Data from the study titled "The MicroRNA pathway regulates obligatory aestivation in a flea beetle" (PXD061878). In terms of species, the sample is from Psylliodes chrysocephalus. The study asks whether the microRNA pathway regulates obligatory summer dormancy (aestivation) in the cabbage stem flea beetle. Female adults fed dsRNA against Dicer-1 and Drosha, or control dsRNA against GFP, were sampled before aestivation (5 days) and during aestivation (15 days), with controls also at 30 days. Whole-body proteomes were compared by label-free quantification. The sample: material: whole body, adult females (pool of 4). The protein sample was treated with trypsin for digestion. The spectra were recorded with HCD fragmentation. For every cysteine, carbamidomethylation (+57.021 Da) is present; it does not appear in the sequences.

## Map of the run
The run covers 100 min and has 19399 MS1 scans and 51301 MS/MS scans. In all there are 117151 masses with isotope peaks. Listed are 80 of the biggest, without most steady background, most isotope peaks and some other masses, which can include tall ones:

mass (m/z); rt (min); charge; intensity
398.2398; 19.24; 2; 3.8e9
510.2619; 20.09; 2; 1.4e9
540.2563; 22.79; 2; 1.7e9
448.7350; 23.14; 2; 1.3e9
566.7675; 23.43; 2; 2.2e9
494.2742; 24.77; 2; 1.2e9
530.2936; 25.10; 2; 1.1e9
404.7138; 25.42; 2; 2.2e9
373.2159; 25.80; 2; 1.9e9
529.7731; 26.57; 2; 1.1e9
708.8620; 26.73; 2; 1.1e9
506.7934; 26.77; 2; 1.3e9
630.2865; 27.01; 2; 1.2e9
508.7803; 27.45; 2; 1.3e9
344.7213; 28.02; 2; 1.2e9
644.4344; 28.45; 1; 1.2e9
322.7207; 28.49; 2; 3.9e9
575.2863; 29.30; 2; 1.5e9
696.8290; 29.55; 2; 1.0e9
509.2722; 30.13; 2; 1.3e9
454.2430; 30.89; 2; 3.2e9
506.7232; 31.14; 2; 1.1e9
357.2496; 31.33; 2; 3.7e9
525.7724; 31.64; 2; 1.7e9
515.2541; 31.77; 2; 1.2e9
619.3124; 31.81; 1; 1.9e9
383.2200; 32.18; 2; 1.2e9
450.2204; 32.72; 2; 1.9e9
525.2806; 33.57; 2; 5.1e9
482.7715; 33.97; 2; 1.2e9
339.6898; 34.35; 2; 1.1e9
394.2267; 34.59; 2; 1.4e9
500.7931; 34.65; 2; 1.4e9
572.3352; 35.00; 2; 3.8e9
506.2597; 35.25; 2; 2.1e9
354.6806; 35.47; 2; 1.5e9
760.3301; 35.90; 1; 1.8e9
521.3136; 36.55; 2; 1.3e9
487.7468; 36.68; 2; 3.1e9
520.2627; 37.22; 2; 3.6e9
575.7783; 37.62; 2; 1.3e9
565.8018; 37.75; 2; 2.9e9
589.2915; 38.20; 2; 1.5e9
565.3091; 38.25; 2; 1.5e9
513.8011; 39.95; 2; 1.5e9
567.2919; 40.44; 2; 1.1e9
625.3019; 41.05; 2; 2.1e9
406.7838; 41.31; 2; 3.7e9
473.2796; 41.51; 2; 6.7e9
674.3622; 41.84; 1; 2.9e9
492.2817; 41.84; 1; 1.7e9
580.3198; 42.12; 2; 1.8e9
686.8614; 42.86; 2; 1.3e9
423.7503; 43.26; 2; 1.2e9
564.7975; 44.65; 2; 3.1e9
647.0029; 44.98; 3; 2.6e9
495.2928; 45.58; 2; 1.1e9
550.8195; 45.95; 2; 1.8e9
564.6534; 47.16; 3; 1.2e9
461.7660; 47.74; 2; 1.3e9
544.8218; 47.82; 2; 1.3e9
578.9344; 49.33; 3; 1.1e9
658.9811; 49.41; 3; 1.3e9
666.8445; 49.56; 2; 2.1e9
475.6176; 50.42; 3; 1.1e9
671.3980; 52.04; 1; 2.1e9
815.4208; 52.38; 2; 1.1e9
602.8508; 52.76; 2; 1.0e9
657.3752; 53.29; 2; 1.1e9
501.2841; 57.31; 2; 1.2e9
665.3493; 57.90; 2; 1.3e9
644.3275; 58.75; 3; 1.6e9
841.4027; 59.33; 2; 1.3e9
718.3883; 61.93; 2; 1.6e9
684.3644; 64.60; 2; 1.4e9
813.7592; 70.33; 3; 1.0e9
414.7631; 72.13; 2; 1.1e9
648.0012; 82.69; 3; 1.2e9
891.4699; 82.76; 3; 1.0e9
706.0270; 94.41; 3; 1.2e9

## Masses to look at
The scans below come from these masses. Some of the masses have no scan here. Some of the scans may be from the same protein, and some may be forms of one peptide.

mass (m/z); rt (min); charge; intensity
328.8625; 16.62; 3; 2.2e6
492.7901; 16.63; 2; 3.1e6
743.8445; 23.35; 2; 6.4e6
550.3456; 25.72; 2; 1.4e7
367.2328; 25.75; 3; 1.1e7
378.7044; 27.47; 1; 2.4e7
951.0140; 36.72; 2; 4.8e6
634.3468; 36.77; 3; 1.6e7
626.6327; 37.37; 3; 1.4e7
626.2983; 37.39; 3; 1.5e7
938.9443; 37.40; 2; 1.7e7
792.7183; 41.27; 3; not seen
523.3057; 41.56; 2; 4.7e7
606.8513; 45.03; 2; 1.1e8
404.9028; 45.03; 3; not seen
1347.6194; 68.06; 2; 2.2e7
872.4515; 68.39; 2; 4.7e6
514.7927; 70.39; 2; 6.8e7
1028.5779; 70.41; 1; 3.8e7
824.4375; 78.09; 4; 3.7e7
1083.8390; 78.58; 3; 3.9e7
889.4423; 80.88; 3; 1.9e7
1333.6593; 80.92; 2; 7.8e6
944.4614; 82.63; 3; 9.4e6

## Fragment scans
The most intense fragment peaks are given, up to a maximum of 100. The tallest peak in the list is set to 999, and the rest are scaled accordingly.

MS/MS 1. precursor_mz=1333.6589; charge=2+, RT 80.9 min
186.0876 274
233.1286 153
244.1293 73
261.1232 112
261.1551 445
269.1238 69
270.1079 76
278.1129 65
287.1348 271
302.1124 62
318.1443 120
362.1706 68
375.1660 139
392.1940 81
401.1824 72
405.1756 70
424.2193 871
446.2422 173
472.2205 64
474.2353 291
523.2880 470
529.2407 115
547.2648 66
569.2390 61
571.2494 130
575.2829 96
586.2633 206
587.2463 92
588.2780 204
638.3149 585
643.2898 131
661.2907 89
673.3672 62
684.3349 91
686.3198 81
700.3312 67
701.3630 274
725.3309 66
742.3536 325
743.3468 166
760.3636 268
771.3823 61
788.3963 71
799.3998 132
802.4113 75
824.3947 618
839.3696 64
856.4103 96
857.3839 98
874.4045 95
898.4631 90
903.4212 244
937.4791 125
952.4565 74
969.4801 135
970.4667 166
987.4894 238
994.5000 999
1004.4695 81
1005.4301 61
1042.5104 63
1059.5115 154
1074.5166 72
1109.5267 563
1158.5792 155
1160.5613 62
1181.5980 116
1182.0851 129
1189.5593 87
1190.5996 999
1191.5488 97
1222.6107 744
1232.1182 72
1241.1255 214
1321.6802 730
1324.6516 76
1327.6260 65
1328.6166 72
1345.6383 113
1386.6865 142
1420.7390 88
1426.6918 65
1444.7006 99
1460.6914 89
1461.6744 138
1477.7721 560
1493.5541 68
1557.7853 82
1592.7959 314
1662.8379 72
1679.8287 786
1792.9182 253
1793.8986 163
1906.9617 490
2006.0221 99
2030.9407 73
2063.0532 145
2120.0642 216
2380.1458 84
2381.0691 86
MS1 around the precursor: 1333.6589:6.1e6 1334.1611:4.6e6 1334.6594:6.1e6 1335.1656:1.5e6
Assignments: y2 +NK = 261.1551, y3 +Y = 424.2193, y4 +V = 523.2880, y5 +D = 638.3149, y6 +W = 824.3947, y7 +L = 937.4791, y8 +G = 994.5000, y9 +D = 1109.5267, y10 +L = 1222.6107, y11 +V = 1321.6802, y12 +V = 1420.7390, y13 +G = 1477.7721, y14 +D = 1592.7959, y15 +S = 1679.8287, y16 +L = 1792.9182, y17 +N = 1906.9617, y18 +V = 2006.0221, y19 +G = 2063.0532, y20 +G = 2120.0642, y22++ +PY = 1190.5996, y23++ +T = 1241.1255, b2 +GQ = 186.0876, b3 +T = 287.1348, b7 = 661.2907, b8 +V = 760.3636, b9 +N = 874.4045, b10 +L = 987.4894, b11 +S = 1074.5166, b12 +D = 1189.5593, b14 +GV = 1345.6383, b15 +V = 1444.7006, b16 +L = 1557.7853, y2-NH3 = 244.1293, y14-NH3++ = 788.3963, y22-H2O++ = 1181.5980, y22-NH3++ = 1182.0851, y23-H2O++ = 1232.1182, b3-H2O = 269.1238, b3-NH3 = 270.1079, b5-H2O = 529.2407, b6-H2O = 586.2633, b6-NH3 = 587.2463, b7-H2O = 643.2898, b8-H2O = 742.3536, b9-NH3 = 857.3839, b10-H2O = 969.4801, b10-NH3 = 970.4667, b14-H2O = 1327.6260, b14-NH3 = 1328.6166, b15-H2O = 1426.6918, prec-H2O++ = 1324.6516, internal-PY-CO = 233.1286, internal-PY = 261.1232, internal-YN = 278.1129, internal-WD = 302.1124, internal-PYG = 318.1443, internal-TPY = 362.1706, internal-PYGG = 375.1660, internal-WDV = 401.1824, internal-DGLW = 472.2205, internal-PYGGV = 474.2353, internal-PYGGVN = 588.2780
Likeliest peptide: GQTPYGGVNLSDGVVLDGLWDVYNK
Confidence in the match: 0.99
From: acetyl-CoA C-acetyltransferase (PSYICH_LOCUS9328, A0A9P0CYT3)

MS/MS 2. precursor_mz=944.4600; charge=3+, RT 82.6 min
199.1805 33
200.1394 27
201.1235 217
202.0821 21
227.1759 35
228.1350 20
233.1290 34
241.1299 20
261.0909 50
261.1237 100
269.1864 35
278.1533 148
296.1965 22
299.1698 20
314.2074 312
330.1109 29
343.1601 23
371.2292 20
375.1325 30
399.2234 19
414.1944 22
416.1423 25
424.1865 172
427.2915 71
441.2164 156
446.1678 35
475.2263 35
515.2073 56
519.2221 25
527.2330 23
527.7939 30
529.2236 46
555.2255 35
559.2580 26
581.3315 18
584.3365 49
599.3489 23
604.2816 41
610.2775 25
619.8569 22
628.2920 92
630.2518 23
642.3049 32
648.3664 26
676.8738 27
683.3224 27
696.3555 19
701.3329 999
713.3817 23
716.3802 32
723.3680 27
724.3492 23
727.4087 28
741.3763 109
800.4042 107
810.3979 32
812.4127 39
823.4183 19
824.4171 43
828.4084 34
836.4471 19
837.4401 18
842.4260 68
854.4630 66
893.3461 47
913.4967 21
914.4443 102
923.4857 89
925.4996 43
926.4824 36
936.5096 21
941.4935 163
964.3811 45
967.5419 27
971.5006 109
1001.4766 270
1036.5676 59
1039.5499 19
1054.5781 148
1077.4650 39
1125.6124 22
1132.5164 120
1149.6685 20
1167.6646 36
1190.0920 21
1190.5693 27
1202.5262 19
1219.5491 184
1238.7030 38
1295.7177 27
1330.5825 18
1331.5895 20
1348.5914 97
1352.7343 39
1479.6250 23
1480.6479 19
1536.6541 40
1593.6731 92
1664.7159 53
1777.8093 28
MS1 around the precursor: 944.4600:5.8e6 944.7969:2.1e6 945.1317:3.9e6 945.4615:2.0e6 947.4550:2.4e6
Assignments: y2 +MK = 278.1533, y3 +Y = 441.2164, y4 +Y = 604.2816, y5 +P = 701.3329, y6 +V = 800.4042, y7 +N = 914.4443, y8 +S = 1001.4766, y9 +M = 1132.5164, y10 +S = 1219.5491, y10++ = 610.2775, y11 +E = 1348.5914, y12 +M = 1479.6250, y13 +G = 1536.6541, y14 +G = 1593.6731, y15 +A = 1664.7159, y16 +L = 1777.8093, b2 +SL = 201.1235, b3 +L = 314.2074, b4 +L = 427.2915, b8 = 842.4260, b9 +V = 941.4935, b10 +I = 1054.5781, b11 +L = 1167.6646, b12 +A = 1238.7030, b13 +G = 1295.7177, b14 +G = 1352.7343, y2-NH3 = 261.1237, y3-NH3 = 424.1865, y10-NH3 = 1202.5262, y11-H2O = 1330.5825, b3-H2O = 296.1965, b6-H2O = 581.3315, b8-H2O = 824.4171, b9-H2O = 923.4857, b10-H2O = 1036.5676, a9 = 913.4967, internal-LL-CO = 199.1805, internal-SN = 202.0821, internal-LL = 227.1759, internal-ME = 261.0909, internal-LAGG = 299.1698, internal-QDV = 343.1601, internal-GGME = 375.1325, internal-LLGD = 399.2234, internal-GDQD = 416.1423, internal-PYYM = 555.2255, y11-H2O 13C = 1331.5895
Likeliest peptide: SLLLGDQDVILAGGMESMSNVPYYMK
Confidence in the match: 0.99
From: acetyl-CoA C-acetyltransferase (PSYICH_LOCUS9328, A0A9P0CYT3)

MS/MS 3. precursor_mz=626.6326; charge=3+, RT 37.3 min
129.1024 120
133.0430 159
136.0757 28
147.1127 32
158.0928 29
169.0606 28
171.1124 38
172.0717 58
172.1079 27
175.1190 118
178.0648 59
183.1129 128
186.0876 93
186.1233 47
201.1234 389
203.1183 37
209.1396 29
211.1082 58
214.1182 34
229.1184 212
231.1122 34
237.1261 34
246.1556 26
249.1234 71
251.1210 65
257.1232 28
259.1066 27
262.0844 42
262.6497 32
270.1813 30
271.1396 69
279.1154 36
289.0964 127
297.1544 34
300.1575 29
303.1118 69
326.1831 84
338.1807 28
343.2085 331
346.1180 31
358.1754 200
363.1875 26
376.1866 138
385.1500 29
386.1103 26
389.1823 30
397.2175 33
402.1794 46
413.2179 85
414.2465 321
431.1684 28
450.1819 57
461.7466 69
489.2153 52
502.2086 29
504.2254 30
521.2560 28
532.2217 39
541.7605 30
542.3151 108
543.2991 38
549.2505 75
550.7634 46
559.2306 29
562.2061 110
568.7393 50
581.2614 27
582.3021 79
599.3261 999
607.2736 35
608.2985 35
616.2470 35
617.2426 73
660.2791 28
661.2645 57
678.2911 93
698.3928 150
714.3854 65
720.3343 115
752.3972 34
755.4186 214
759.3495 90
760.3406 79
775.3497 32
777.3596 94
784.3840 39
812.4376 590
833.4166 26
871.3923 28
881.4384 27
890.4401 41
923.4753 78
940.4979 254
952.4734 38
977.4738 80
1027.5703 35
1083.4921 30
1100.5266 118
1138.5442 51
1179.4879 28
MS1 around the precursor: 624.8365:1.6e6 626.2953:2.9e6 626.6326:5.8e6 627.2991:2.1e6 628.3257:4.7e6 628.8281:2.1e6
Assignments: y1 +R = 175.1190, y2 +A = 246.1556, y3 +P = 343.2085, y3++ = 172.1079, y4 +A = 414.2465, y6 +GQ = 599.3261, y7 +V = 698.3928, y8 +G = 755.4186, y9 +G = 812.4376, y10 +Q = 940.4979, y11 +C = 1100.5266, y11++ = 550.7634, b2 +EV = 229.1184, b3 +F = 376.1866, b6 +MGN = 678.2911, b7 +V = 777.3596, b11 = 1179.4879, y1-NH3 = 158.0928, y3-NH3 = 326.1831, y4-NH3 = 397.2175, y6-NH3 = 582.3021, y10-NH3 = 923.4753, y11-NH3 = 1083.4921, b2-H2O = 211.1082, b3-H2O = 358.1754, b4-H2O = 489.2153, b6-H2O = 660.2791, b6-NH3 = 661.2645, b7-H2O = 759.3495, b7-NH3 = 760.3406, a2 = 201.1234, internal-GN = 172.0717, internal-QG = 186.0876, internal-NV-CO = 186.1233, internal-NV = 214.1182, internal-FM-CO = 251.1210, internal-GQA = 257.1232, internal-GNV = 271.1396, internal-FM = 279.1154, internal-CQ = 289.0964, internal-QAP = 297.1544, internal-MGN = 303.1118, internal-CQG = 346.1180, internal-MGNV = 402.1794, internal-GNVC = 431.1684, internal-FMGN = 450.1819, internal-NVCQ = 502.2086, Imm-C(cam) = 133.0430
Likeliest peptide: EVFMGNVCQGGVGQAPAR at M+1
Confidence in the match: 0.99
From: acetyl-CoA C-acetyltransferase (PSYICH_LOCUS9328, A0A9P0CYT3)

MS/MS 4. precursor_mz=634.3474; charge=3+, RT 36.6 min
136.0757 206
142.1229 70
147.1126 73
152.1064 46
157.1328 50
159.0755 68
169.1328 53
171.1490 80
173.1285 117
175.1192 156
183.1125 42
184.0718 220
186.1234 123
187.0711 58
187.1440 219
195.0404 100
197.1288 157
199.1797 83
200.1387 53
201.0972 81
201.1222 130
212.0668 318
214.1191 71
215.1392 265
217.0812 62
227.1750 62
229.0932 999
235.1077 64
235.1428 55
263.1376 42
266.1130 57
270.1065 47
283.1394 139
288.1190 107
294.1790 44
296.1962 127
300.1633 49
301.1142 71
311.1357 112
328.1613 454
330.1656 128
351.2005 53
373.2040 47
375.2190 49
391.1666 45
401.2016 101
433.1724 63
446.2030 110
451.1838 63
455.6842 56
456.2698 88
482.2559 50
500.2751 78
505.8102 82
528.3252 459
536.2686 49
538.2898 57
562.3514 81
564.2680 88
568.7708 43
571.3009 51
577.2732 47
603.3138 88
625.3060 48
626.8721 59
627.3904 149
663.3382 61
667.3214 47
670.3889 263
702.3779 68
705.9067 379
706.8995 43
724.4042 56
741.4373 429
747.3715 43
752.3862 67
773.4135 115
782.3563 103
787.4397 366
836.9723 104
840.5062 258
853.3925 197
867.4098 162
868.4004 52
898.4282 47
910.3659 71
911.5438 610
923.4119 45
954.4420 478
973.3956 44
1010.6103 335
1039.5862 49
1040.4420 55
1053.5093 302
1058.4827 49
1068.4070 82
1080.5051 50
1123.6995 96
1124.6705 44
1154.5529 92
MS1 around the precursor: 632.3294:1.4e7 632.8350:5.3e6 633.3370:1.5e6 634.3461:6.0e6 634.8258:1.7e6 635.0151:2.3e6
Assignments: y1 +R = 175.1192, y4 +PQK = 528.3252, y5 +V = 627.3904, y6 +N = 741.4373, y7 +V = 840.5062, y8 +A = 911.5438, y9 +V = 1010.6103, y9++ = 505.8102, y10 +L = 1123.6995, y10++ = 562.3514, y11++ +E = 626.8721, y12++ +S = 670.3889, y13++ +A = 705.9067, y14++ +Y = 787.4397, y15++ +V = 836.9723, b2 +NN = 229.0932, b3 +V = 328.1613, y6-NH3 = 724.4042, b2-NH3 = 212.0668, b3-NH3 = 311.1357, a2 = 201.0972, a3 = 300.1633, internal-AS = 159.0755, internal-VP-CO = 169.1328, internal-NV-CO = 186.1234, internal-VP = 197.1288, internal-NV = 214.1191, internal-SE = 217.0812, internal-YA = 235.1077, internal-VY-CO = 235.1428, internal-VY = 263.1376, internal-ASE-H2O = 270.1065, internal-ASE = 288.1190, internal-SEL = 330.1656, internal-ASEL = 401.2016, internal-YASE = 451.1838, Imm-Y = 136.0757
Likeliest peptide: NNVYASELVAVNVPQKR
Confidence in the match: 0.99
From: acetyl-CoA C-acetyltransferase (PSYICH_LOCUS9328, A0A9P0CYT3)

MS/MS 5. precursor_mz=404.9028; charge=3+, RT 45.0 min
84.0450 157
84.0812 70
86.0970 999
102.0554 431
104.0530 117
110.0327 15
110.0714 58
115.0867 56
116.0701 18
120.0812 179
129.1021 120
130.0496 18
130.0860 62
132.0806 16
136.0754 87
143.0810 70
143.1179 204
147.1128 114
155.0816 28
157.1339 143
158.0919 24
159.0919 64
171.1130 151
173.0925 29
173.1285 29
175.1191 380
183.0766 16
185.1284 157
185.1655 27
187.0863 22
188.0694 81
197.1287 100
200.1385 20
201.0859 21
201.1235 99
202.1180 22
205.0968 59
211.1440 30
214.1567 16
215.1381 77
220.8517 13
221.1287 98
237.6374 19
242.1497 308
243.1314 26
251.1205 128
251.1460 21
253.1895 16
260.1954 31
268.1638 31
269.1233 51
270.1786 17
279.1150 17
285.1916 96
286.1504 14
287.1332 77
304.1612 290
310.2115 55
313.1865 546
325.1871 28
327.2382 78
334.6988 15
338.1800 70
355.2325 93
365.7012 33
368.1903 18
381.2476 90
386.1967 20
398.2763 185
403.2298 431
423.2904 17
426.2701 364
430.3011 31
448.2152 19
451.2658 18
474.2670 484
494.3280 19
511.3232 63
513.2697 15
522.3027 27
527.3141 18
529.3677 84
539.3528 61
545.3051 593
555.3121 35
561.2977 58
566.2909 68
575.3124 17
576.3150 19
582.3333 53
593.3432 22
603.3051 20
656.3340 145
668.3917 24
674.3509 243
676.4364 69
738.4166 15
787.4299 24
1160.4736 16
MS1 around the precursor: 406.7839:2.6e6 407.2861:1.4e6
Assignments: y1 +R = 175.1191, y2 +E = 304.1612, y3 +V = 403.2298, y3++ = 202.1180, y4 +A = 474.2670, y4++ = 237.6374, y5 +A = 545.3051, y6 +E = 674.3509, y7 +I = 787.4299, b2 +LG = 171.1130, b3 +A = 242.1497, b4 +I = 355.2325, b5 +A = 426.2701, b6 +I = 539.3528, b7 +E = 668.3917, y1-NH3 = 158.0919, y2-H2O = 286.1504, y2-NH3 = 287.1332, y6-H2O = 656.3340, a2 = 143.1179, a3 = 214.1567, a4 = 327.2382, a5 = 398.2763, internal-AA-CO = 115.0867, internal-AA = 143.0810, internal-AI-CO = 157.1339, internal-EA-CO = 173.0925, internal-EA-H2O = 183.0766, internal-AI = 185.1284, internal-EA = 201.0859, internal-IE-CO = 215.1381, internal-IE = 243.1314, internal-GAIA = 313.1865, Imm-E-H2O = 84.0450, Imm-L/I = 86.0970, Imm-E = 102.0554
Likeliest peptide: LGAIAIEAAVER
Confidence in the match: 0.99
From: acetyl-CoA C-acetyltransferase (PSYICH_LOCUS9328, A0A9P0CYT3)

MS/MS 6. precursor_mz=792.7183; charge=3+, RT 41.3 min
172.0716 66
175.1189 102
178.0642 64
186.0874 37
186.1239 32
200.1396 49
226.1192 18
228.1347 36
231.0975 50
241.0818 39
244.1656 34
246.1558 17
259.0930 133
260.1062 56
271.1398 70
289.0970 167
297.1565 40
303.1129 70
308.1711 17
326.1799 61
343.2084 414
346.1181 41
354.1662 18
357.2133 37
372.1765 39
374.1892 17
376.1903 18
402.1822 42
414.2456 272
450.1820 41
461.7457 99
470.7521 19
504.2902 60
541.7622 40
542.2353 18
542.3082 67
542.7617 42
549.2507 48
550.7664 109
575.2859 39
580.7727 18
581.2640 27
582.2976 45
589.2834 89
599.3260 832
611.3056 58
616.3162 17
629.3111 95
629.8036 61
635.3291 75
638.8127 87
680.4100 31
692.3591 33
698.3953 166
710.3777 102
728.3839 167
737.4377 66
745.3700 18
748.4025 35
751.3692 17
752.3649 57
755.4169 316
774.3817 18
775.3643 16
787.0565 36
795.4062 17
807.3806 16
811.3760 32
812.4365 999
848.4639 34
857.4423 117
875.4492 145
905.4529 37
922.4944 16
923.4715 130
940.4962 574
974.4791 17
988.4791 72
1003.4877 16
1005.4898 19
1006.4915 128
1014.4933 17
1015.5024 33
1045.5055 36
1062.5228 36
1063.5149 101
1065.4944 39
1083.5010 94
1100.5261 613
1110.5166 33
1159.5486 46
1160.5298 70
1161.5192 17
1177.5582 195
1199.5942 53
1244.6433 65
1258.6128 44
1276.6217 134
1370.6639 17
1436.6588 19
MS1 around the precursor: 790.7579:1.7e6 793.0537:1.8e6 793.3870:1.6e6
Assignments: y1 +R = 175.1189, y2 +A = 246.1558, y3 +P = 343.2084, y4 +A = 414.2456, y5 +Q = 542.3082, y6 +G = 599.3260, y7 +V = 698.3953, y8 +G = 755.4169, y9 +G = 812.4365, y10 +Q = 940.4962, y10++ = 470.7521, y11 +C = 1100.5261, y11++ = 550.7664, y12 +V = 1199.5942, y14 +GN = 1370.6639, b2 +EE = 259.0930, b3 +I = 372.1765, b5 +KE = 629.3111, b6 +V = 728.3839, b7 +F = 875.4492, b8 +M = 1006.4915, b9 +G = 1063.5149, b10 +N = 1177.5582, b10++ = 589.2834, b11 +V = 1276.6217, b11++ = 638.8127, b12 +C = 1436.6588, b14++ +QG = 811.3760, y3-NH3 = 326.1799, y6-NH3 = 582.2976, y9-NH3 = 795.4062, y10-NH3 = 923.4715, y11-NH3 = 1083.5010, b2-H2O = 241.0818, b3-H2O = 354.1662, b5-H2O = 611.3056, b6-H2O = 710.3777, b7-H2O = 857.4423, b8-H2O = 988.4791, b9-H2O = 1045.5055, b10-H2O = 1159.5486, b10-NH3 = 1160.5298, b10-NH3++ = 580.7727, b11-H2O = 1258.6128, a2 = 231.0975, internal-GN = 172.0716, internal-QG = 186.0874, internal-VC = 260.1062, internal-GNV = 271.1398, internal-CQ = 289.0970, internal-QAP = 297.1565, internal-MGN = 303.1129, internal-CQG = 346.1181, internal-KEV = 357.2133, internal-MGNV = 402.1822, internal-FMGN = 450.1820
Likeliest peptide: EEIKEVFMGNVCQGGVGQAPAR
Confidence in the match: 0.99
From: acetyl-CoA C-acetyltransferase (PSYICH_LOCUS9328, A0A9P0CYT3)

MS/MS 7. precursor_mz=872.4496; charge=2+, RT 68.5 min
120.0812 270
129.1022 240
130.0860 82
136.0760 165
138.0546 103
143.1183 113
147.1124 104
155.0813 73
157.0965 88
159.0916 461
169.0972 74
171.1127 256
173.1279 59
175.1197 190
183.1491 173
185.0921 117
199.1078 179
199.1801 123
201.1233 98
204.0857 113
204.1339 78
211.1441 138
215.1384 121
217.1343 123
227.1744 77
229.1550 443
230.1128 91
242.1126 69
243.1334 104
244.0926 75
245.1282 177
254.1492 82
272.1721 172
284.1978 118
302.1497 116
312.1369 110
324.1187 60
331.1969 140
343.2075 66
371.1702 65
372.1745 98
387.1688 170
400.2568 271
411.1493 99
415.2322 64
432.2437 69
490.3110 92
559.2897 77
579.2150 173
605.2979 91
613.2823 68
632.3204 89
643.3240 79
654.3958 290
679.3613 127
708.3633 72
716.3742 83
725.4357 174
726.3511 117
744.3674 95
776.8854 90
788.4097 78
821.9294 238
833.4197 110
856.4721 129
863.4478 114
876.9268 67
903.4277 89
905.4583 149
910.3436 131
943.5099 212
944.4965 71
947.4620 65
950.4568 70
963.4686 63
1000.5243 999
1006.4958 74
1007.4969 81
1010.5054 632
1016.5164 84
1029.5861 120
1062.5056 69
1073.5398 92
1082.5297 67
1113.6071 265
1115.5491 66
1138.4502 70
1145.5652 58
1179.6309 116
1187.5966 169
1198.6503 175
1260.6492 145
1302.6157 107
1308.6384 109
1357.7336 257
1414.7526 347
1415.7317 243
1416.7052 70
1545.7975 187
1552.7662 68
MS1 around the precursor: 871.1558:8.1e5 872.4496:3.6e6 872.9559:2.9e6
Assignments: y1 +R = 175.1197, y2 +P = 272.1721, y3 +A = 343.2075, y6 +PLT = 654.3958, y7 +A = 725.4357, y8 +M = 856.4721, y9 +S = 943.5099, y10 +G = 1000.5243, y11 +L = 1113.6071, y13 +PF = 1357.7336, y13++ = 679.3613, y14 +G = 1414.7526, y15 +M = 1545.7975, y16++ +P = 821.9294, b2 +TP = 199.1078, b4 +MG = 387.1688, b7 +PFL = 744.3674, b3-H2O = 312.1369, b6-H2O = 613.2823, a2 = 171.1127, a3 = 302.1497, prec-H2O++ = 863.4478, internal-GPFL = 415.2322, internal-PMGPFL = 643.3240, Imm-F = 120.0812
Likeliest peptide: TPMGPFLGSMAPLTAPR
Confidence in the match: 0.99
From: acetyl-CoA C-acetyltransferase (PSYICH_LOCUS9328, A0A9P0CYT3)

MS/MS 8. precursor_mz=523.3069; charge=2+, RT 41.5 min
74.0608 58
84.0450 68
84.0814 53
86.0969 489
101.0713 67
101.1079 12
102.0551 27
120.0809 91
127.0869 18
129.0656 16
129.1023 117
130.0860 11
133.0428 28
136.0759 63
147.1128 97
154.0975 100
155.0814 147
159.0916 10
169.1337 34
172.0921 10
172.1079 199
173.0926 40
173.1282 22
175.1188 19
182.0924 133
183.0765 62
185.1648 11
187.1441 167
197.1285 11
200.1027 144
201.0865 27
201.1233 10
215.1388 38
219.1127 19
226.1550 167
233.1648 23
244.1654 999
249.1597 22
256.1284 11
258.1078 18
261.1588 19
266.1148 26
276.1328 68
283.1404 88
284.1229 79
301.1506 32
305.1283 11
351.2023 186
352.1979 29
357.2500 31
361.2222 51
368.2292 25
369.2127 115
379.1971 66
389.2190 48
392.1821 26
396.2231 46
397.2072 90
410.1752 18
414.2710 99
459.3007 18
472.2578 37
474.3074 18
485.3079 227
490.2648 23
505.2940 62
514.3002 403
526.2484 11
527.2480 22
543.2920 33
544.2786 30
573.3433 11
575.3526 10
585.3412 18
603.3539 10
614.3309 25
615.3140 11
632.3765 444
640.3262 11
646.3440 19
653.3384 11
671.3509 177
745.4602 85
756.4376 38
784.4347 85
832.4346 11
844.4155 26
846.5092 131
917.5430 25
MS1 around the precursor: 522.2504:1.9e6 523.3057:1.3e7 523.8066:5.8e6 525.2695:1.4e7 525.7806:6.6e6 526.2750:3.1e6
Assignments: y1 +K = 147.1128, y2 +P = 244.1654, y3 +L = 357.2500, y4 +G = 414.2710, y5 +A = 485.3079, y6 +F = 632.3765, y7 +I = 745.4602, y8 +T = 846.5092, y9 +A = 917.5430, b2 +QA = 200.1027, b3 +T = 301.1506, y1-H2O = 129.1023, y1-NH3 = 130.0860, y2-H2O = 226.1550, b2-H2O = 182.0924, b2-NH3 = 183.0765, b3-H2O = 283.1404, b3-NH3 = 284.1229, b4-H2O = 396.2231, b4-NH3 = 397.2072, b5-H2O = 543.2920, b5-NH3 = 544.2786, b6-H2O = 614.3309, b6-NH3 = 615.3140, b7-H2O = 671.3509, b8-H2O = 784.4347, a1 = 101.0713, a2 = 172.1079, prec-H2O++ = 514.3002, internal-AG = 129.0656, internal-AT-H2O = 155.0814, internal-AT = 173.0926, internal-TI-CO = 187.1441, internal-TI-H2O = 197.1285, internal-TI = 215.1388, internal-FA = 219.1127, internal-IF-CO = 233.1648, internal-IF = 261.1588, internal-FAG = 276.1328, internal-IFAG = 389.2190, Imm-T = 74.0608, Imm-Q-NH3 = 84.0450, Imm-K-NH3 = 84.0814, Imm-L/I = 86.0969, Imm-K = 101.1079, Imm-F = 120.0809
Likeliest peptide: QATIFAGLPK
Confidence in the match: 0.99
From: acetyl-CoA C-acetyltransferase (PSYICH_LOCUS9328, A0A9P0CYT3)

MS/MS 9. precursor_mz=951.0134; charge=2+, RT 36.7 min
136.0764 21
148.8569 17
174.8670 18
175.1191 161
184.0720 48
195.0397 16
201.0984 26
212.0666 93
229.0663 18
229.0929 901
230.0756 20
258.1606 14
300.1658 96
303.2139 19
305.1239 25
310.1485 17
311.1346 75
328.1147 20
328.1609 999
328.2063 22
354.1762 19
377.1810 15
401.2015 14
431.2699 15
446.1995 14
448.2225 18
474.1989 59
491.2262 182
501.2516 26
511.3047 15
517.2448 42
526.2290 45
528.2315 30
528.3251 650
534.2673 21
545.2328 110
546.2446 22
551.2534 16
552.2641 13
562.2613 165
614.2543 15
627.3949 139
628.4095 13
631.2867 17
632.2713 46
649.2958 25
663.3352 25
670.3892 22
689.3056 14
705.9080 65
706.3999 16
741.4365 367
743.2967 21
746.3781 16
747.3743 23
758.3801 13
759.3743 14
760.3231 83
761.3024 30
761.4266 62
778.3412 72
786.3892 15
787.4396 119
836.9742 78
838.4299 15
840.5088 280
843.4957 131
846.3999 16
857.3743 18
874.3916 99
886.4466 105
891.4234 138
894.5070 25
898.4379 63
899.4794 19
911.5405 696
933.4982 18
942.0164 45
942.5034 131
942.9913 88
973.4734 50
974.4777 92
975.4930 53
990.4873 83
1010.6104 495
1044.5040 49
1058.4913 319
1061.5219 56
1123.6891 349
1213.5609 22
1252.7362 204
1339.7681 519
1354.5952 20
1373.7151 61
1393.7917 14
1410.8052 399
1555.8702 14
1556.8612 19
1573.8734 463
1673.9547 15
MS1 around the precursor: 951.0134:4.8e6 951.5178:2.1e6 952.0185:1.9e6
The same neutral mass as scan 4, in a different charge state and at about the same time. Shared peaks include scan 4's y7, y8, y9, y10, y12++, y13++, y14++ and y15++.
Assignments: y1 +R = 175.1191, y2 +K = 303.2139, y3 +Q = 431.2699, y4 +P = 528.3251, y5 +V = 627.3949, y6 +N = 741.4365, y7 +V = 840.5088, y8 +A = 911.5405, y9 +V = 1010.6104, y10 +L = 1123.6891, y11 +E = 1252.7362, y12 +S = 1339.7681, y12++ = 670.3892, y13 +A = 1410.8052, y13++ = 705.9080, y14 +Y = 1573.8734, y14++ = 787.4396, y15++ +V = 836.9742, b2 +NN = 229.0929, b3 +V = 328.1609, b4 +Y = 491.2262, b5 +A = 562.2613, b6 +S = 649.2958, b7 +E = 778.3412, b8 +L = 891.4234, b9 +V = 990.4873, b10 +A = 1061.5219, b13 +VNV = 1373.7151, y4-NH3 = 511.3047, y8-NH3 = 894.5070, y13-NH3 = 1393.7917, y14-H2O = 1555.8702, b2-NH3 = 212.0666, b3-H2O = 310.1485, b3-NH3 = 311.1346, b4-NH3 = 474.1989, b5-NH3 = 545.2328, b6-H2O = 631.2867, b6-NH3 = 632.2713, b7-H2O = 760.3231, b7-NH3 = 761.3024, b8-NH3 = 874.3916, b9-NH3 = 973.4734, b10-NH3 = 1044.5040, a2 = 201.0984, a3 = 300.1658, a5 = 534.2673, prec-H2O++ = 942.0164, prec-NH3++ = 942.5034, internal-NVY = 377.1810, internal-ASEL = 401.2015, internal-NVYA = 448.2225, Imm-Y = 136.0764, y14-H2O 13C = 1556.8612
Likeliest peptide: NNVYASELVAVNVPQKR
Confidence in the match: 0.99
From: acetyl-CoA C-acetyltransferase (PSYICH_LOCUS9328, A0A9P0CYT3)

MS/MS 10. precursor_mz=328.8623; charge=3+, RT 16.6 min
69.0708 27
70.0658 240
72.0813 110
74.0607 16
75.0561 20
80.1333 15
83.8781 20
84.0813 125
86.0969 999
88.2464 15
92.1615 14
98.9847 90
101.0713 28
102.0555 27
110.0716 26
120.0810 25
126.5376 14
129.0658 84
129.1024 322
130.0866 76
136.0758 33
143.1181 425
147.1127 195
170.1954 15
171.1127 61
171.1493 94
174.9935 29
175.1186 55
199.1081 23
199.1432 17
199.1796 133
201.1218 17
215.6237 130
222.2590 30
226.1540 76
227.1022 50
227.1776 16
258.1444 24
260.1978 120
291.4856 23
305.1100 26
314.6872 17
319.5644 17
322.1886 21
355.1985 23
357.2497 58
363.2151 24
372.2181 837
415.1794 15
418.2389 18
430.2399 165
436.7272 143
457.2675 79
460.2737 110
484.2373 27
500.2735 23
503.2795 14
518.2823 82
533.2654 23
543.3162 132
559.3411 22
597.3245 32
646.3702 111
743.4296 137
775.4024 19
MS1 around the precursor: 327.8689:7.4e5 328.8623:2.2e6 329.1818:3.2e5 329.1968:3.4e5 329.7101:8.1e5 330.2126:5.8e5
Assignments: y1 +K = 147.1127, y1++ = 74.0607, y2 +I = 260.1978, y4 +EE = 518.2823, y5 +K = 646.3702, y6 +P = 743.4296, y6++ = 372.2181, y8++ +GI = 457.2675, b2 +AG = 129.0658, y1-H2O = 129.1024, y1-NH3 = 130.0866, y4-H2O = 500.2735, y5-H2O++ = 314.6872, y6-H2O++ = 363.2151, a2 = 101.0713, internal-GI-CO = 143.1181, internal-GI = 171.1127, internal-PK = 226.1540, internal-KE = 258.1444, internal-PKE = 355.1985, internal-PKEE = 484.2373, internal-PKEEI = 597.3245, Imm-P = 70.0658, Imm-K-NH3 = 84.0813, Imm-L/I = 86.0969, Imm-E = 102.0555
Likeliest peptide: AGIPKEEIK
Confidence in the match: 0.98
From: acetyl-CoA C-acetyltransferase (PSYICH_LOCUS9328, A0A9P0CYT3)

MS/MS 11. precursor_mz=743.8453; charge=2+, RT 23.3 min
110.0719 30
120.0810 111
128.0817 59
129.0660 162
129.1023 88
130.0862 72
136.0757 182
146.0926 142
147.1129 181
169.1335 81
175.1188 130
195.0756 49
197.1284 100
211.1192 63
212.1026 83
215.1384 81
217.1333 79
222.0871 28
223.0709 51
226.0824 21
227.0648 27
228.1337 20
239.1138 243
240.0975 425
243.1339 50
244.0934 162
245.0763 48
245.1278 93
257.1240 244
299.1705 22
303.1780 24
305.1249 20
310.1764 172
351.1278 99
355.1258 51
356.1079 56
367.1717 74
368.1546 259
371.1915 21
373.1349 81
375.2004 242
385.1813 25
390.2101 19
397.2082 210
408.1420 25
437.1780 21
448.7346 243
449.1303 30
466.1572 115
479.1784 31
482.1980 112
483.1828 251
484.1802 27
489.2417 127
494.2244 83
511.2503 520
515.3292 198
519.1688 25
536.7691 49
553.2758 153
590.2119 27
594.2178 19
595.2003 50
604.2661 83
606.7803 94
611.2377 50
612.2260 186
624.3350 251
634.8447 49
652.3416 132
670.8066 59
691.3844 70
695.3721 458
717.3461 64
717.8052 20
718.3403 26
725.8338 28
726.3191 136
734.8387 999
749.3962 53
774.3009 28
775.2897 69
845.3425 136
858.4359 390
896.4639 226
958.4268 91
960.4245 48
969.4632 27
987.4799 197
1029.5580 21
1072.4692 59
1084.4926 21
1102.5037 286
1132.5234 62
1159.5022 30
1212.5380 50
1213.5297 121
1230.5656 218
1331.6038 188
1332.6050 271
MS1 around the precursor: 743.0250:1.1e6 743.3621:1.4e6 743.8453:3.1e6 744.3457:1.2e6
Assignments: y1 +K = 147.1129, y2 +Y = 310.1764, y3 +S = 397.2082, y4 +N = 511.2503, y5 +I = 624.3350, y6 +A = 695.3721, y7 +Y = 858.4359, y8 +E = 987.4799, y9 +D = 1102.5037, y10 +Q = 1230.5656, b2 +QQ = 257.1240, b3 +Q = 385.1813, y1-H2O = 129.1023, y1-NH3 = 130.0862, y4-NH3 = 494.2244, y8-H2O = 969.4632, y9-H2O = 1084.4926, y10-NH3 = 1213.5297, y10-H2O++ = 606.7803, y11-H2O++ = 670.8066, b2-H2O = 239.1138, b2-NH3 = 240.0975, b3-H2O = 367.1717, b3-NH3 = 368.1546, b4-H2O = 482.1980, b4-NH3 = 483.1828, b5-H2O = 611.2377, b5-NH3 = 612.2260, b6-H2O = 774.3009, b6-NH3 = 775.2897, b7-H2O = 845.3425, b8-H2O = 958.4268, b9-H2O = 1072.4692, b10-H2O = 1159.5022, prec-H2O++ = 734.8387, internal-DE-H2O = 227.0648, internal-IN = 228.1337, internal-QD = 244.0934, internal-DE = 245.0763, internal-AIN = 299.1705, internal-QDE-H2O = 355.1258, internal-QDE = 373.1349, internal-DEY = 408.1420, internal-DEYA = 479.1784, Imm-Y = 136.0757
Likeliest peptide: QQQDEYAINSYK
Confidence in the match: 0.99
From: acetyl-CoA C-acetyltransferase (PSYICH_LOCUS9328, A0A9P0CYT3)

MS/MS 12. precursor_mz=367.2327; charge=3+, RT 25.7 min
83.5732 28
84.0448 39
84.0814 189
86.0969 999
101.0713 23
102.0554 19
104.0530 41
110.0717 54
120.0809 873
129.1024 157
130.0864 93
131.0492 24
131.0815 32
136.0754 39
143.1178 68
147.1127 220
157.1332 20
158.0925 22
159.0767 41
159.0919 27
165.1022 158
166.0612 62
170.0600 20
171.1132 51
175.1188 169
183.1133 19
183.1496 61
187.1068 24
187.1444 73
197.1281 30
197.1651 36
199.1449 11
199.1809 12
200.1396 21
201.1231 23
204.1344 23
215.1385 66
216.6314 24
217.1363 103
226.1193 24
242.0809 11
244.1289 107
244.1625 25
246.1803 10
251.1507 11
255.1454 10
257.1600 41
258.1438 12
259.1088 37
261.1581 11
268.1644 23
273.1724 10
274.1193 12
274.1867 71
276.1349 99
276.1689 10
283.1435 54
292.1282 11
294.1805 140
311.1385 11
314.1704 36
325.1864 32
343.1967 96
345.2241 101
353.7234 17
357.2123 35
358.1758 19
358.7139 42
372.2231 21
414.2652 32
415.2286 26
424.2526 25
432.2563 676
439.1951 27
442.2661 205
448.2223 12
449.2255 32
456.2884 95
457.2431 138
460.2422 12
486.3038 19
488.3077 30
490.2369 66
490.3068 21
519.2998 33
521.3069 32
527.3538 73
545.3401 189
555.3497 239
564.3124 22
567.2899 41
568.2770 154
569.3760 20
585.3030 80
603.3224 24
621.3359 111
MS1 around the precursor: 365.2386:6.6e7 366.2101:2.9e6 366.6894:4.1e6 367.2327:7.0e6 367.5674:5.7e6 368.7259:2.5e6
Assignments: y1 +R = 175.1188, y2 +V = 274.1867, y3 +A = 345.2241, y4 +S = 432.2563, y4++ = 216.6314, y5 +I = 545.3401, y5++ = 273.1724, b2 +KD = 244.1289, b3 +V = 343.1967, b4 +V = 442.2661, b5 +I = 555.3497, y1-NH3 = 158.0925, y2-NH3 = 257.1600, y4-NH3 = 415.2286, b2-H2O = 226.1193, b3-H2O = 325.1864, b4-H2O = 424.2526, a5 = 527.3538, internal-SA-CO = 131.0815, internal-AV-CO = 143.1178, internal-SA = 159.0767, internal-AV = 171.1132, internal-IS-H2O = 183.1133, internal-VV = 199.1449, internal-IS = 201.1231, internal-SAV = 258.1438, internal-DVV = 314.1704, Imm-K-NH3 = 84.0814, Imm-L/I = 86.0969
Likeliest peptide: KDVVIISAVR
Confidence in the match: 0.99
From: acetyl-CoA C-acetyltransferase (PSYICH_LOCUS9328, A0A9P0CYT3)

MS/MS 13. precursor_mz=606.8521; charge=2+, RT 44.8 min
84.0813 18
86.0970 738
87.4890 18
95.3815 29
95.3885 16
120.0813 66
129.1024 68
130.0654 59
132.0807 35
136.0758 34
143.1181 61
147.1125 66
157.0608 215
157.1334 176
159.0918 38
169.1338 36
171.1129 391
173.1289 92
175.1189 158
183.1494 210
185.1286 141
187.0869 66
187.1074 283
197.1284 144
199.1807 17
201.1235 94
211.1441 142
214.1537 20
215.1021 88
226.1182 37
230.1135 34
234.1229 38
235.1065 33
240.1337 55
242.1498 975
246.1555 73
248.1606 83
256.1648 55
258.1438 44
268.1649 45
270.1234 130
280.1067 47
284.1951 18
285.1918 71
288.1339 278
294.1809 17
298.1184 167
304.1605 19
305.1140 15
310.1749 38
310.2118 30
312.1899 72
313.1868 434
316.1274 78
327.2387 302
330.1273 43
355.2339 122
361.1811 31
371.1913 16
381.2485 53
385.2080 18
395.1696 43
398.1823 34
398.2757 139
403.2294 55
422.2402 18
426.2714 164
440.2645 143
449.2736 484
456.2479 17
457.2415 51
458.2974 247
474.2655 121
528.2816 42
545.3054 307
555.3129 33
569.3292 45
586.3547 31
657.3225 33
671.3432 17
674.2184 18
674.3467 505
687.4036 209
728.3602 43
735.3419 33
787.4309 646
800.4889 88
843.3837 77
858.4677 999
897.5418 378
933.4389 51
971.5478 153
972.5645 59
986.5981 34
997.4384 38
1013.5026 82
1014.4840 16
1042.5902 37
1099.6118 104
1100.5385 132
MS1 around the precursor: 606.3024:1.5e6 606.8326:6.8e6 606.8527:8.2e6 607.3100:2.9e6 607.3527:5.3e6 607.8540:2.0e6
Same neutral mass as scan 5, at another charge and at about the same time. Shared peaks include scan 5's b5, y1, y2, y3, y4, y5, y6 and y7.
Assignments: y1 +R = 175.1189, y2 +E = 304.1605, y3 +V = 403.2294, y4 +A = 474.2655, y5 +A = 545.3054, y6 +E = 674.3467, y7 +I = 787.4309, y8 +A = 858.4677, y9 +I = 971.5478, y10 +A = 1042.5902, y11 +G = 1099.6118, b2 +LG = 171.1129, b3 +A = 242.1498, b4 +I = 355.2339, b5 +A = 426.2714, y4-NH3 = 457.2415, y5-NH3 = 528.2816, y6-NH3 = 657.3225, a2 = 143.1181, a3 = 214.1537, a4 = 327.2387, a5 = 398.2757, internal-AI-CO = 157.1334, internal-AI = 185.1286, internal-AIA = 256.1648, internal-GAIA = 313.1868, internal-EAAV = 371.1913, internal-AIEA = 385.2080, Imm-L/I = 86.0970
Likeliest peptide: LGAIAIEAAVER
Confidence in the match: 0.99
From: acetyl-CoA C-acetyltransferase (PSYICH_LOCUS9328, A0A9P0CYT3)
Looks chimeric with: EWPLTQPITK, 2+, precursor 606.84. Ions: y1 = 147.1125, y2 = 248.1606, b2 = 316.1274, y4 = 458.2974, y5 = 586.3547, y6 = 687.4036, y7 = 800.4889, y8 = 897.5418

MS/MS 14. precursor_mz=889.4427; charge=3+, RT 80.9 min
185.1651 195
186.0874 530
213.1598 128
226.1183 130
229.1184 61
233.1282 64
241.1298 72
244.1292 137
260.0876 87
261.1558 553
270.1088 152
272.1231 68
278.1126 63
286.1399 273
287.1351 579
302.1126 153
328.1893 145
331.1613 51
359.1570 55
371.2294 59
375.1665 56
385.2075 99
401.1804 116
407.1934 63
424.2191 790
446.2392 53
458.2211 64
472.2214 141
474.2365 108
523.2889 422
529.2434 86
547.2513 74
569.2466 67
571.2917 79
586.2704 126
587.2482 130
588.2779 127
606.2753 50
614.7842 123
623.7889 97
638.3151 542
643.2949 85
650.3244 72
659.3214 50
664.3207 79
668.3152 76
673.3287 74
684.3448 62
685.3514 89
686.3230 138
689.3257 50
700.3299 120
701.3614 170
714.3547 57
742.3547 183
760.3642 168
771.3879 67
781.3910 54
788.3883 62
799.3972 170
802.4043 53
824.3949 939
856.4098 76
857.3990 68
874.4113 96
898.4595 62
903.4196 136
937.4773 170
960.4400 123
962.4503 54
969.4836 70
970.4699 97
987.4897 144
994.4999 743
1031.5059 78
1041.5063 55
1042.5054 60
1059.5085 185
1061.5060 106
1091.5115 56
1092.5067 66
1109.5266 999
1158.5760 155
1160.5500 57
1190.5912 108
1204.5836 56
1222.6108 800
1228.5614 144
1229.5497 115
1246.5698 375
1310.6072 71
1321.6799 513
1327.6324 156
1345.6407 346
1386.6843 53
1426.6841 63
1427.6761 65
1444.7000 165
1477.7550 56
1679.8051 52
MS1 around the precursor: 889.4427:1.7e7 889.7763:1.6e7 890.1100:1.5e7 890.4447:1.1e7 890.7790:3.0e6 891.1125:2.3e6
The same neutral mass as scan 1, in a different charge state and at about the same time. Shared peaks include that scan's y5, y6, y7, y8, y9, y10, y11 and y22++.
Assignments: y2 +NK = 261.1558, y3 +Y = 424.2191, y4 +V = 523.2889, y5 +D = 638.3151, y6 +W = 824.3949, y7 +L = 937.4773, y8 +G = 994.4999, y9 +D = 1109.5266, y10 +L = 1222.6108, y11 +V = 1321.6799, y22++ = 1190.5912, b2 +GQ = 186.0874, b3 +T = 287.1351, b5 +PY = 547.2513, b8 +GGV = 760.3642, b9 +N = 874.4113, b10 +L = 987.4897, b13 +SDG = 1246.5698, b14 +V = 1345.6407, b15 +V = 1444.7000, y2-NH3 = 244.1292, y3-NH3 = 407.1934, y9-H2O = 1091.5115, y9-NH3 = 1092.5067, y14-NH3++ = 788.3883, b3-NH3 = 270.1088, b5-H2O = 529.2434, b6-NH3 = 587.2482, b8-H2O = 742.3547, b10-H2O = 969.4836, b10-NH3 = 970.4699, b13-H2O = 1228.5614, b13-NH3 = 1229.5497, b14-H2O = 1327.6324, b15-H2O = 1426.6841, b15-NH3 = 1427.6761, internal-VL-CO = 185.1651, internal-VL = 213.1598, internal-LD = 229.1184, internal-SDG = 260.0876, internal-DGV = 272.1231, internal-YN = 278.1126, internal-LDG = 286.1399, internal-WD = 302.1126, internal-VLD = 328.1893, internal-SDGV = 359.1570, internal-PYGG = 375.1665, internal-VLDG = 385.2075, internal-WDV = 401.1804, internal-DGLW = 472.2214, internal-PYGGV = 474.2365, internal-PYGGVN = 588.2779
Likeliest peptide: GQTPYGGVNLSDGVVLDGLWDVYNK
Confidence in the match: 0.99
From: acetyl-CoA C-acetyltransferase (PSYICH_LOCUS9328, A0A9P0CYT3)

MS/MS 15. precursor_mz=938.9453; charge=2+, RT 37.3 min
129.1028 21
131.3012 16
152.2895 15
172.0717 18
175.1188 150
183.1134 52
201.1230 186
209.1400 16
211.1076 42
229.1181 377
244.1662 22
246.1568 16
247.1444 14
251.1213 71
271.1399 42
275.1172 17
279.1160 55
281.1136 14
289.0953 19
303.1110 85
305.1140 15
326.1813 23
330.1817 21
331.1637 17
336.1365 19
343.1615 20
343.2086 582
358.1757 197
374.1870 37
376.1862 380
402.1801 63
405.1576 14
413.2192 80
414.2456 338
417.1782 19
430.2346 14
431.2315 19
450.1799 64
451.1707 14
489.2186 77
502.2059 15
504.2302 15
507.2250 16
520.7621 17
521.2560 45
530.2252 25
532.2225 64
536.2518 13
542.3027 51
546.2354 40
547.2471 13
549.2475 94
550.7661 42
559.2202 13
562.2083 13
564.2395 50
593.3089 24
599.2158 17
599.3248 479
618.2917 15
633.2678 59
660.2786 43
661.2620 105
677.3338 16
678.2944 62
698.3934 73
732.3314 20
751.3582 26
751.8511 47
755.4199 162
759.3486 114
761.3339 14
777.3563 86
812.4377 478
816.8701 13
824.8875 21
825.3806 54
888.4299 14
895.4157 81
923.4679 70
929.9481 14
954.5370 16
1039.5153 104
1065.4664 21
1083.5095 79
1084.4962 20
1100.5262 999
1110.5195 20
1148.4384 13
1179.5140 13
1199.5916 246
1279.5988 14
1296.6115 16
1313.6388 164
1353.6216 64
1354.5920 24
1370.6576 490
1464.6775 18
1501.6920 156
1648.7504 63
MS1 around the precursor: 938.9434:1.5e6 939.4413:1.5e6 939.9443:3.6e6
Compared with scan 6, this peptide measures about 499.26 Da lighter. Shared peaks include scan 6's y6, y7, y8, y9, y11, y11++, y12 and y14. Moved by the same mass: that scan's b7 to 376.1862 (b3 here), b8 to 507.2250 (b4 here), b10 to 678.2944 (b6 here), b11 to 777.3563 (b7 here).
Assignments: y1 +R = 175.1188, y2 +A = 246.1568, y3 +P = 343.2086, y4 +A = 414.2456, y5 +Q = 542.3027, y6 +G = 599.3248, y7 +V = 698.3934, y8 +G = 755.4199, y9 +G = 812.4377, y11 +CQ = 1100.5262, y11++ = 550.7661, y12 +V = 1199.5916, y13 +N = 1313.6388, y14 +G = 1370.6576, y15 +M = 1501.6920, y15++ = 751.3582, y16 +F = 1648.7504, y16++ = 824.8875, b2 +EV = 229.1181, b3 +F = 376.1862, b4 +M = 507.2250, b6 +GN = 678.2944, b7 +V = 777.3563, y3-NH3 = 326.1813, y10-NH3 = 923.4679, y11-NH3 = 1083.5095, y13-NH3 = 1296.6115, y14-NH3 = 1353.6216, b2-H2O = 211.1076, b3-H2O = 358.1757, b4-H2O = 489.2186, b5-H2O = 546.2354, b6-H2O = 660.2786, b6-NH3 = 661.2620, b7-H2O = 759.3486, a2 = 201.1230, prec-H2O++ = 929.9481, internal-GN = 172.0717, internal-VF = 247.1444, internal-FM-CO = 251.1213, internal-GNV = 271.1399, internal-FM = 279.1160, internal-CQ = 289.0953, internal-MGN = 303.1110, internal-FMG = 336.1365, internal-MGNV = 402.1801, internal-FMGN = 450.1799, internal-NVCQ = 502.2059
Likeliest peptide: EVFMGNVCQGGVGQAPAR
Confidence in the match: 0.99
From: acetyl-CoA C-acetyltransferase (PSYICH_LOCUS9328, A0A9P0CYT3)

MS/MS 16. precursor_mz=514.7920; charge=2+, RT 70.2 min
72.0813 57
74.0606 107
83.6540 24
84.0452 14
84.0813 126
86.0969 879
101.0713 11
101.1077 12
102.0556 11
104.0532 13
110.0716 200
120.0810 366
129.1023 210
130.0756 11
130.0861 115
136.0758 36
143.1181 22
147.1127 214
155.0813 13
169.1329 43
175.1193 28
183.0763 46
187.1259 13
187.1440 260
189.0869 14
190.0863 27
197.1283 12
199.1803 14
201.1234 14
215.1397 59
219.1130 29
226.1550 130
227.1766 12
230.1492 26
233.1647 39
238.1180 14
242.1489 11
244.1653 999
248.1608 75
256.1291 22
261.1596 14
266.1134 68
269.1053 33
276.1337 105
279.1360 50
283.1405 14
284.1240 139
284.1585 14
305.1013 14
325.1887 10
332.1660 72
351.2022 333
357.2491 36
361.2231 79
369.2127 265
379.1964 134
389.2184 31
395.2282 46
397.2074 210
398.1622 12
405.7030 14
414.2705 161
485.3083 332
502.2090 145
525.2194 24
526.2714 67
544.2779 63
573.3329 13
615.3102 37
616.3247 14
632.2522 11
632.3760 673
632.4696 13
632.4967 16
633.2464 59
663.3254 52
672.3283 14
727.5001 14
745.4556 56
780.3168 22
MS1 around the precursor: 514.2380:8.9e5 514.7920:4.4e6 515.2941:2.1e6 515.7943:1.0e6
Relative to scan 8, this peptide measures about 17.03 Da lighter. Shared peaks include that scan's y1, y2, y3, y4, y5, y6 and y7. Moved by the same mass: scan 8's b2 to 183.0763, b3 to 284.1240.
Assignments: y1 +K = 147.1127, y2 +P = 244.1653, y3 +L = 357.2491, y4 +G = 414.2705, y5 +A = 485.3083, y6 +F = 632.3760, y7 +I = 745.4556, b2 +[Gln->pyro-Glu]-QA = 183.0763, b3 +T = 284.1240, b4 +I = 397.2074, b5 +F = 544.2779, b6 +A = 615.3102, b7 +G = 672.3283, y1-H2O = 129.1023, y1-NH3 = 130.0861, y2-H2O = 226.1550, b3-H2O = 266.1134, b4-H2O = 379.1964, a1 = 84.0452, a2 = 155.0813, a3 = 256.1291, a4 = 369.2127, internal-TI-CO = 187.1440, internal-TI-H2O = 197.1283, internal-TI = 215.1397, internal-FA = 219.1130, internal-IF-CO = 233.1647, internal-AGL = 242.1489, internal-IF = 261.1596, internal-FAG = 276.1337, internal-IFAG = 389.2184, Imm-T = 74.0606, Imm-K-NH3 = 84.0813, Imm-L/I = 86.0969, Imm-Q = 101.0713, Imm-K = 101.1077, Imm-F = 120.0810
Likeliest peptide: [Gln->pyro-Glu]-QATIFAGLPK
Confidence in the match: 0.99
From: acetyl-CoA C-acetyltransferase (PSYICH_LOCUS9328, A0A9P0CYT3)

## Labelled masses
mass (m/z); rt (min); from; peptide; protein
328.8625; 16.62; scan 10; AGIPKEEIK; acetyl-CoA C-acetyltransferase (A0A9P0CYT3)
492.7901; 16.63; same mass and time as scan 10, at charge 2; AGIPKEEIK; acetyl-CoA C-acetyltransferase (A0A9P0CYT3)
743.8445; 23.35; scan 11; QQQDEYAINSYK; acetyl-CoA C-acetyltransferase (A0A9P0CYT3)
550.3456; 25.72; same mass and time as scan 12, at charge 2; KDVVIISAVR; acetyl-CoA C-acetyltransferase (A0A9P0CYT3)
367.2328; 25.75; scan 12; KDVVIISAVR; acetyl-CoA C-acetyltransferase (A0A9P0CYT3)
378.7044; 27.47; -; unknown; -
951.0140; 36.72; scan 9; NNVYASELVAVNVPQKR; acetyl-CoA C-acetyltransferase (A0A9P0CYT3)
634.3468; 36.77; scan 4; NNVYASELVAVNVPQKR; acetyl-CoA C-acetyltransferase (A0A9P0CYT3)
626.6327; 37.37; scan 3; EVFMGNVCQGGVGQAPAR at M+1; acetyl-CoA C-acetyltransferase (A0A9P0CYT3)
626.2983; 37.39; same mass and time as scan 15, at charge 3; EVFMGNVCQGGVGQAPAR; acetyl-CoA C-acetyltransferase (A0A9P0CYT3)
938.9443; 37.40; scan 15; EVFMGNVCQGGVGQAPAR; acetyl-CoA C-acetyltransferase (A0A9P0CYT3)
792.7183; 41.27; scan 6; EEIKEVFMGNVCQGGVGQAPAR; acetyl-CoA C-acetyltransferase (A0A9P0CYT3)
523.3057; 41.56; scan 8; QATIFAGLPK; acetyl-CoA C-acetyltransferase (A0A9P0CYT3)
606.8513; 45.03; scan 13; LGAIAIEAAVER; acetyl-CoA C-acetyltransferase (A0A9P0CYT3)
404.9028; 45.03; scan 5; LGAIAIEAAVER; acetyl-CoA C-acetyltransferase (A0A9P0CYT3)
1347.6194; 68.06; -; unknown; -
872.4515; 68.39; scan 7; TPMGPFLGSMAPLTAPR; acetyl-CoA C-acetyltransferase (A0A9P0CYT3)
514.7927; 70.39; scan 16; [Gln->pyro-Glu]-QATIFAGLPK; acetyl-CoA C-acetyltransferase (A0A9P0CYT3)
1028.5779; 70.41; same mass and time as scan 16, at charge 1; [Gln->pyro-Glu]-QATIFAGLPK; acetyl-CoA C-acetyltransferase (A0A9P0CYT3)
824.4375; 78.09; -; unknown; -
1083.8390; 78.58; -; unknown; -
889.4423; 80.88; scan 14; GQTPYGGVNLSDGVVLDGLWDVYNK; acetyl-CoA C-acetyltransferase (A0A9P0CYT3)
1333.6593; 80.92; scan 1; GQTPYGGVNLSDGVVLDGLWDVYNK; acetyl-CoA C-acetyltransferase (A0A9P0CYT3)
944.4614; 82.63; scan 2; SLLLGDQDVILAGGMESMSNVPYYMK; acetyl-CoA C-acetyltransferase (A0A9P0CYT3)

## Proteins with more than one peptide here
- Scans 1, 2, 3, 4, 5, 6, 7, 8, 9, 10, 11, 12, 13, 14, 15 and 16: 11 peptides of acetyl-CoA C-acetyltransferase (PSYICH_LOCUS9328, A0A9P0CYT3). These scans cover residues 22-97, 121-146, 148-172, 191-202 and 210-226 of its 410 residues.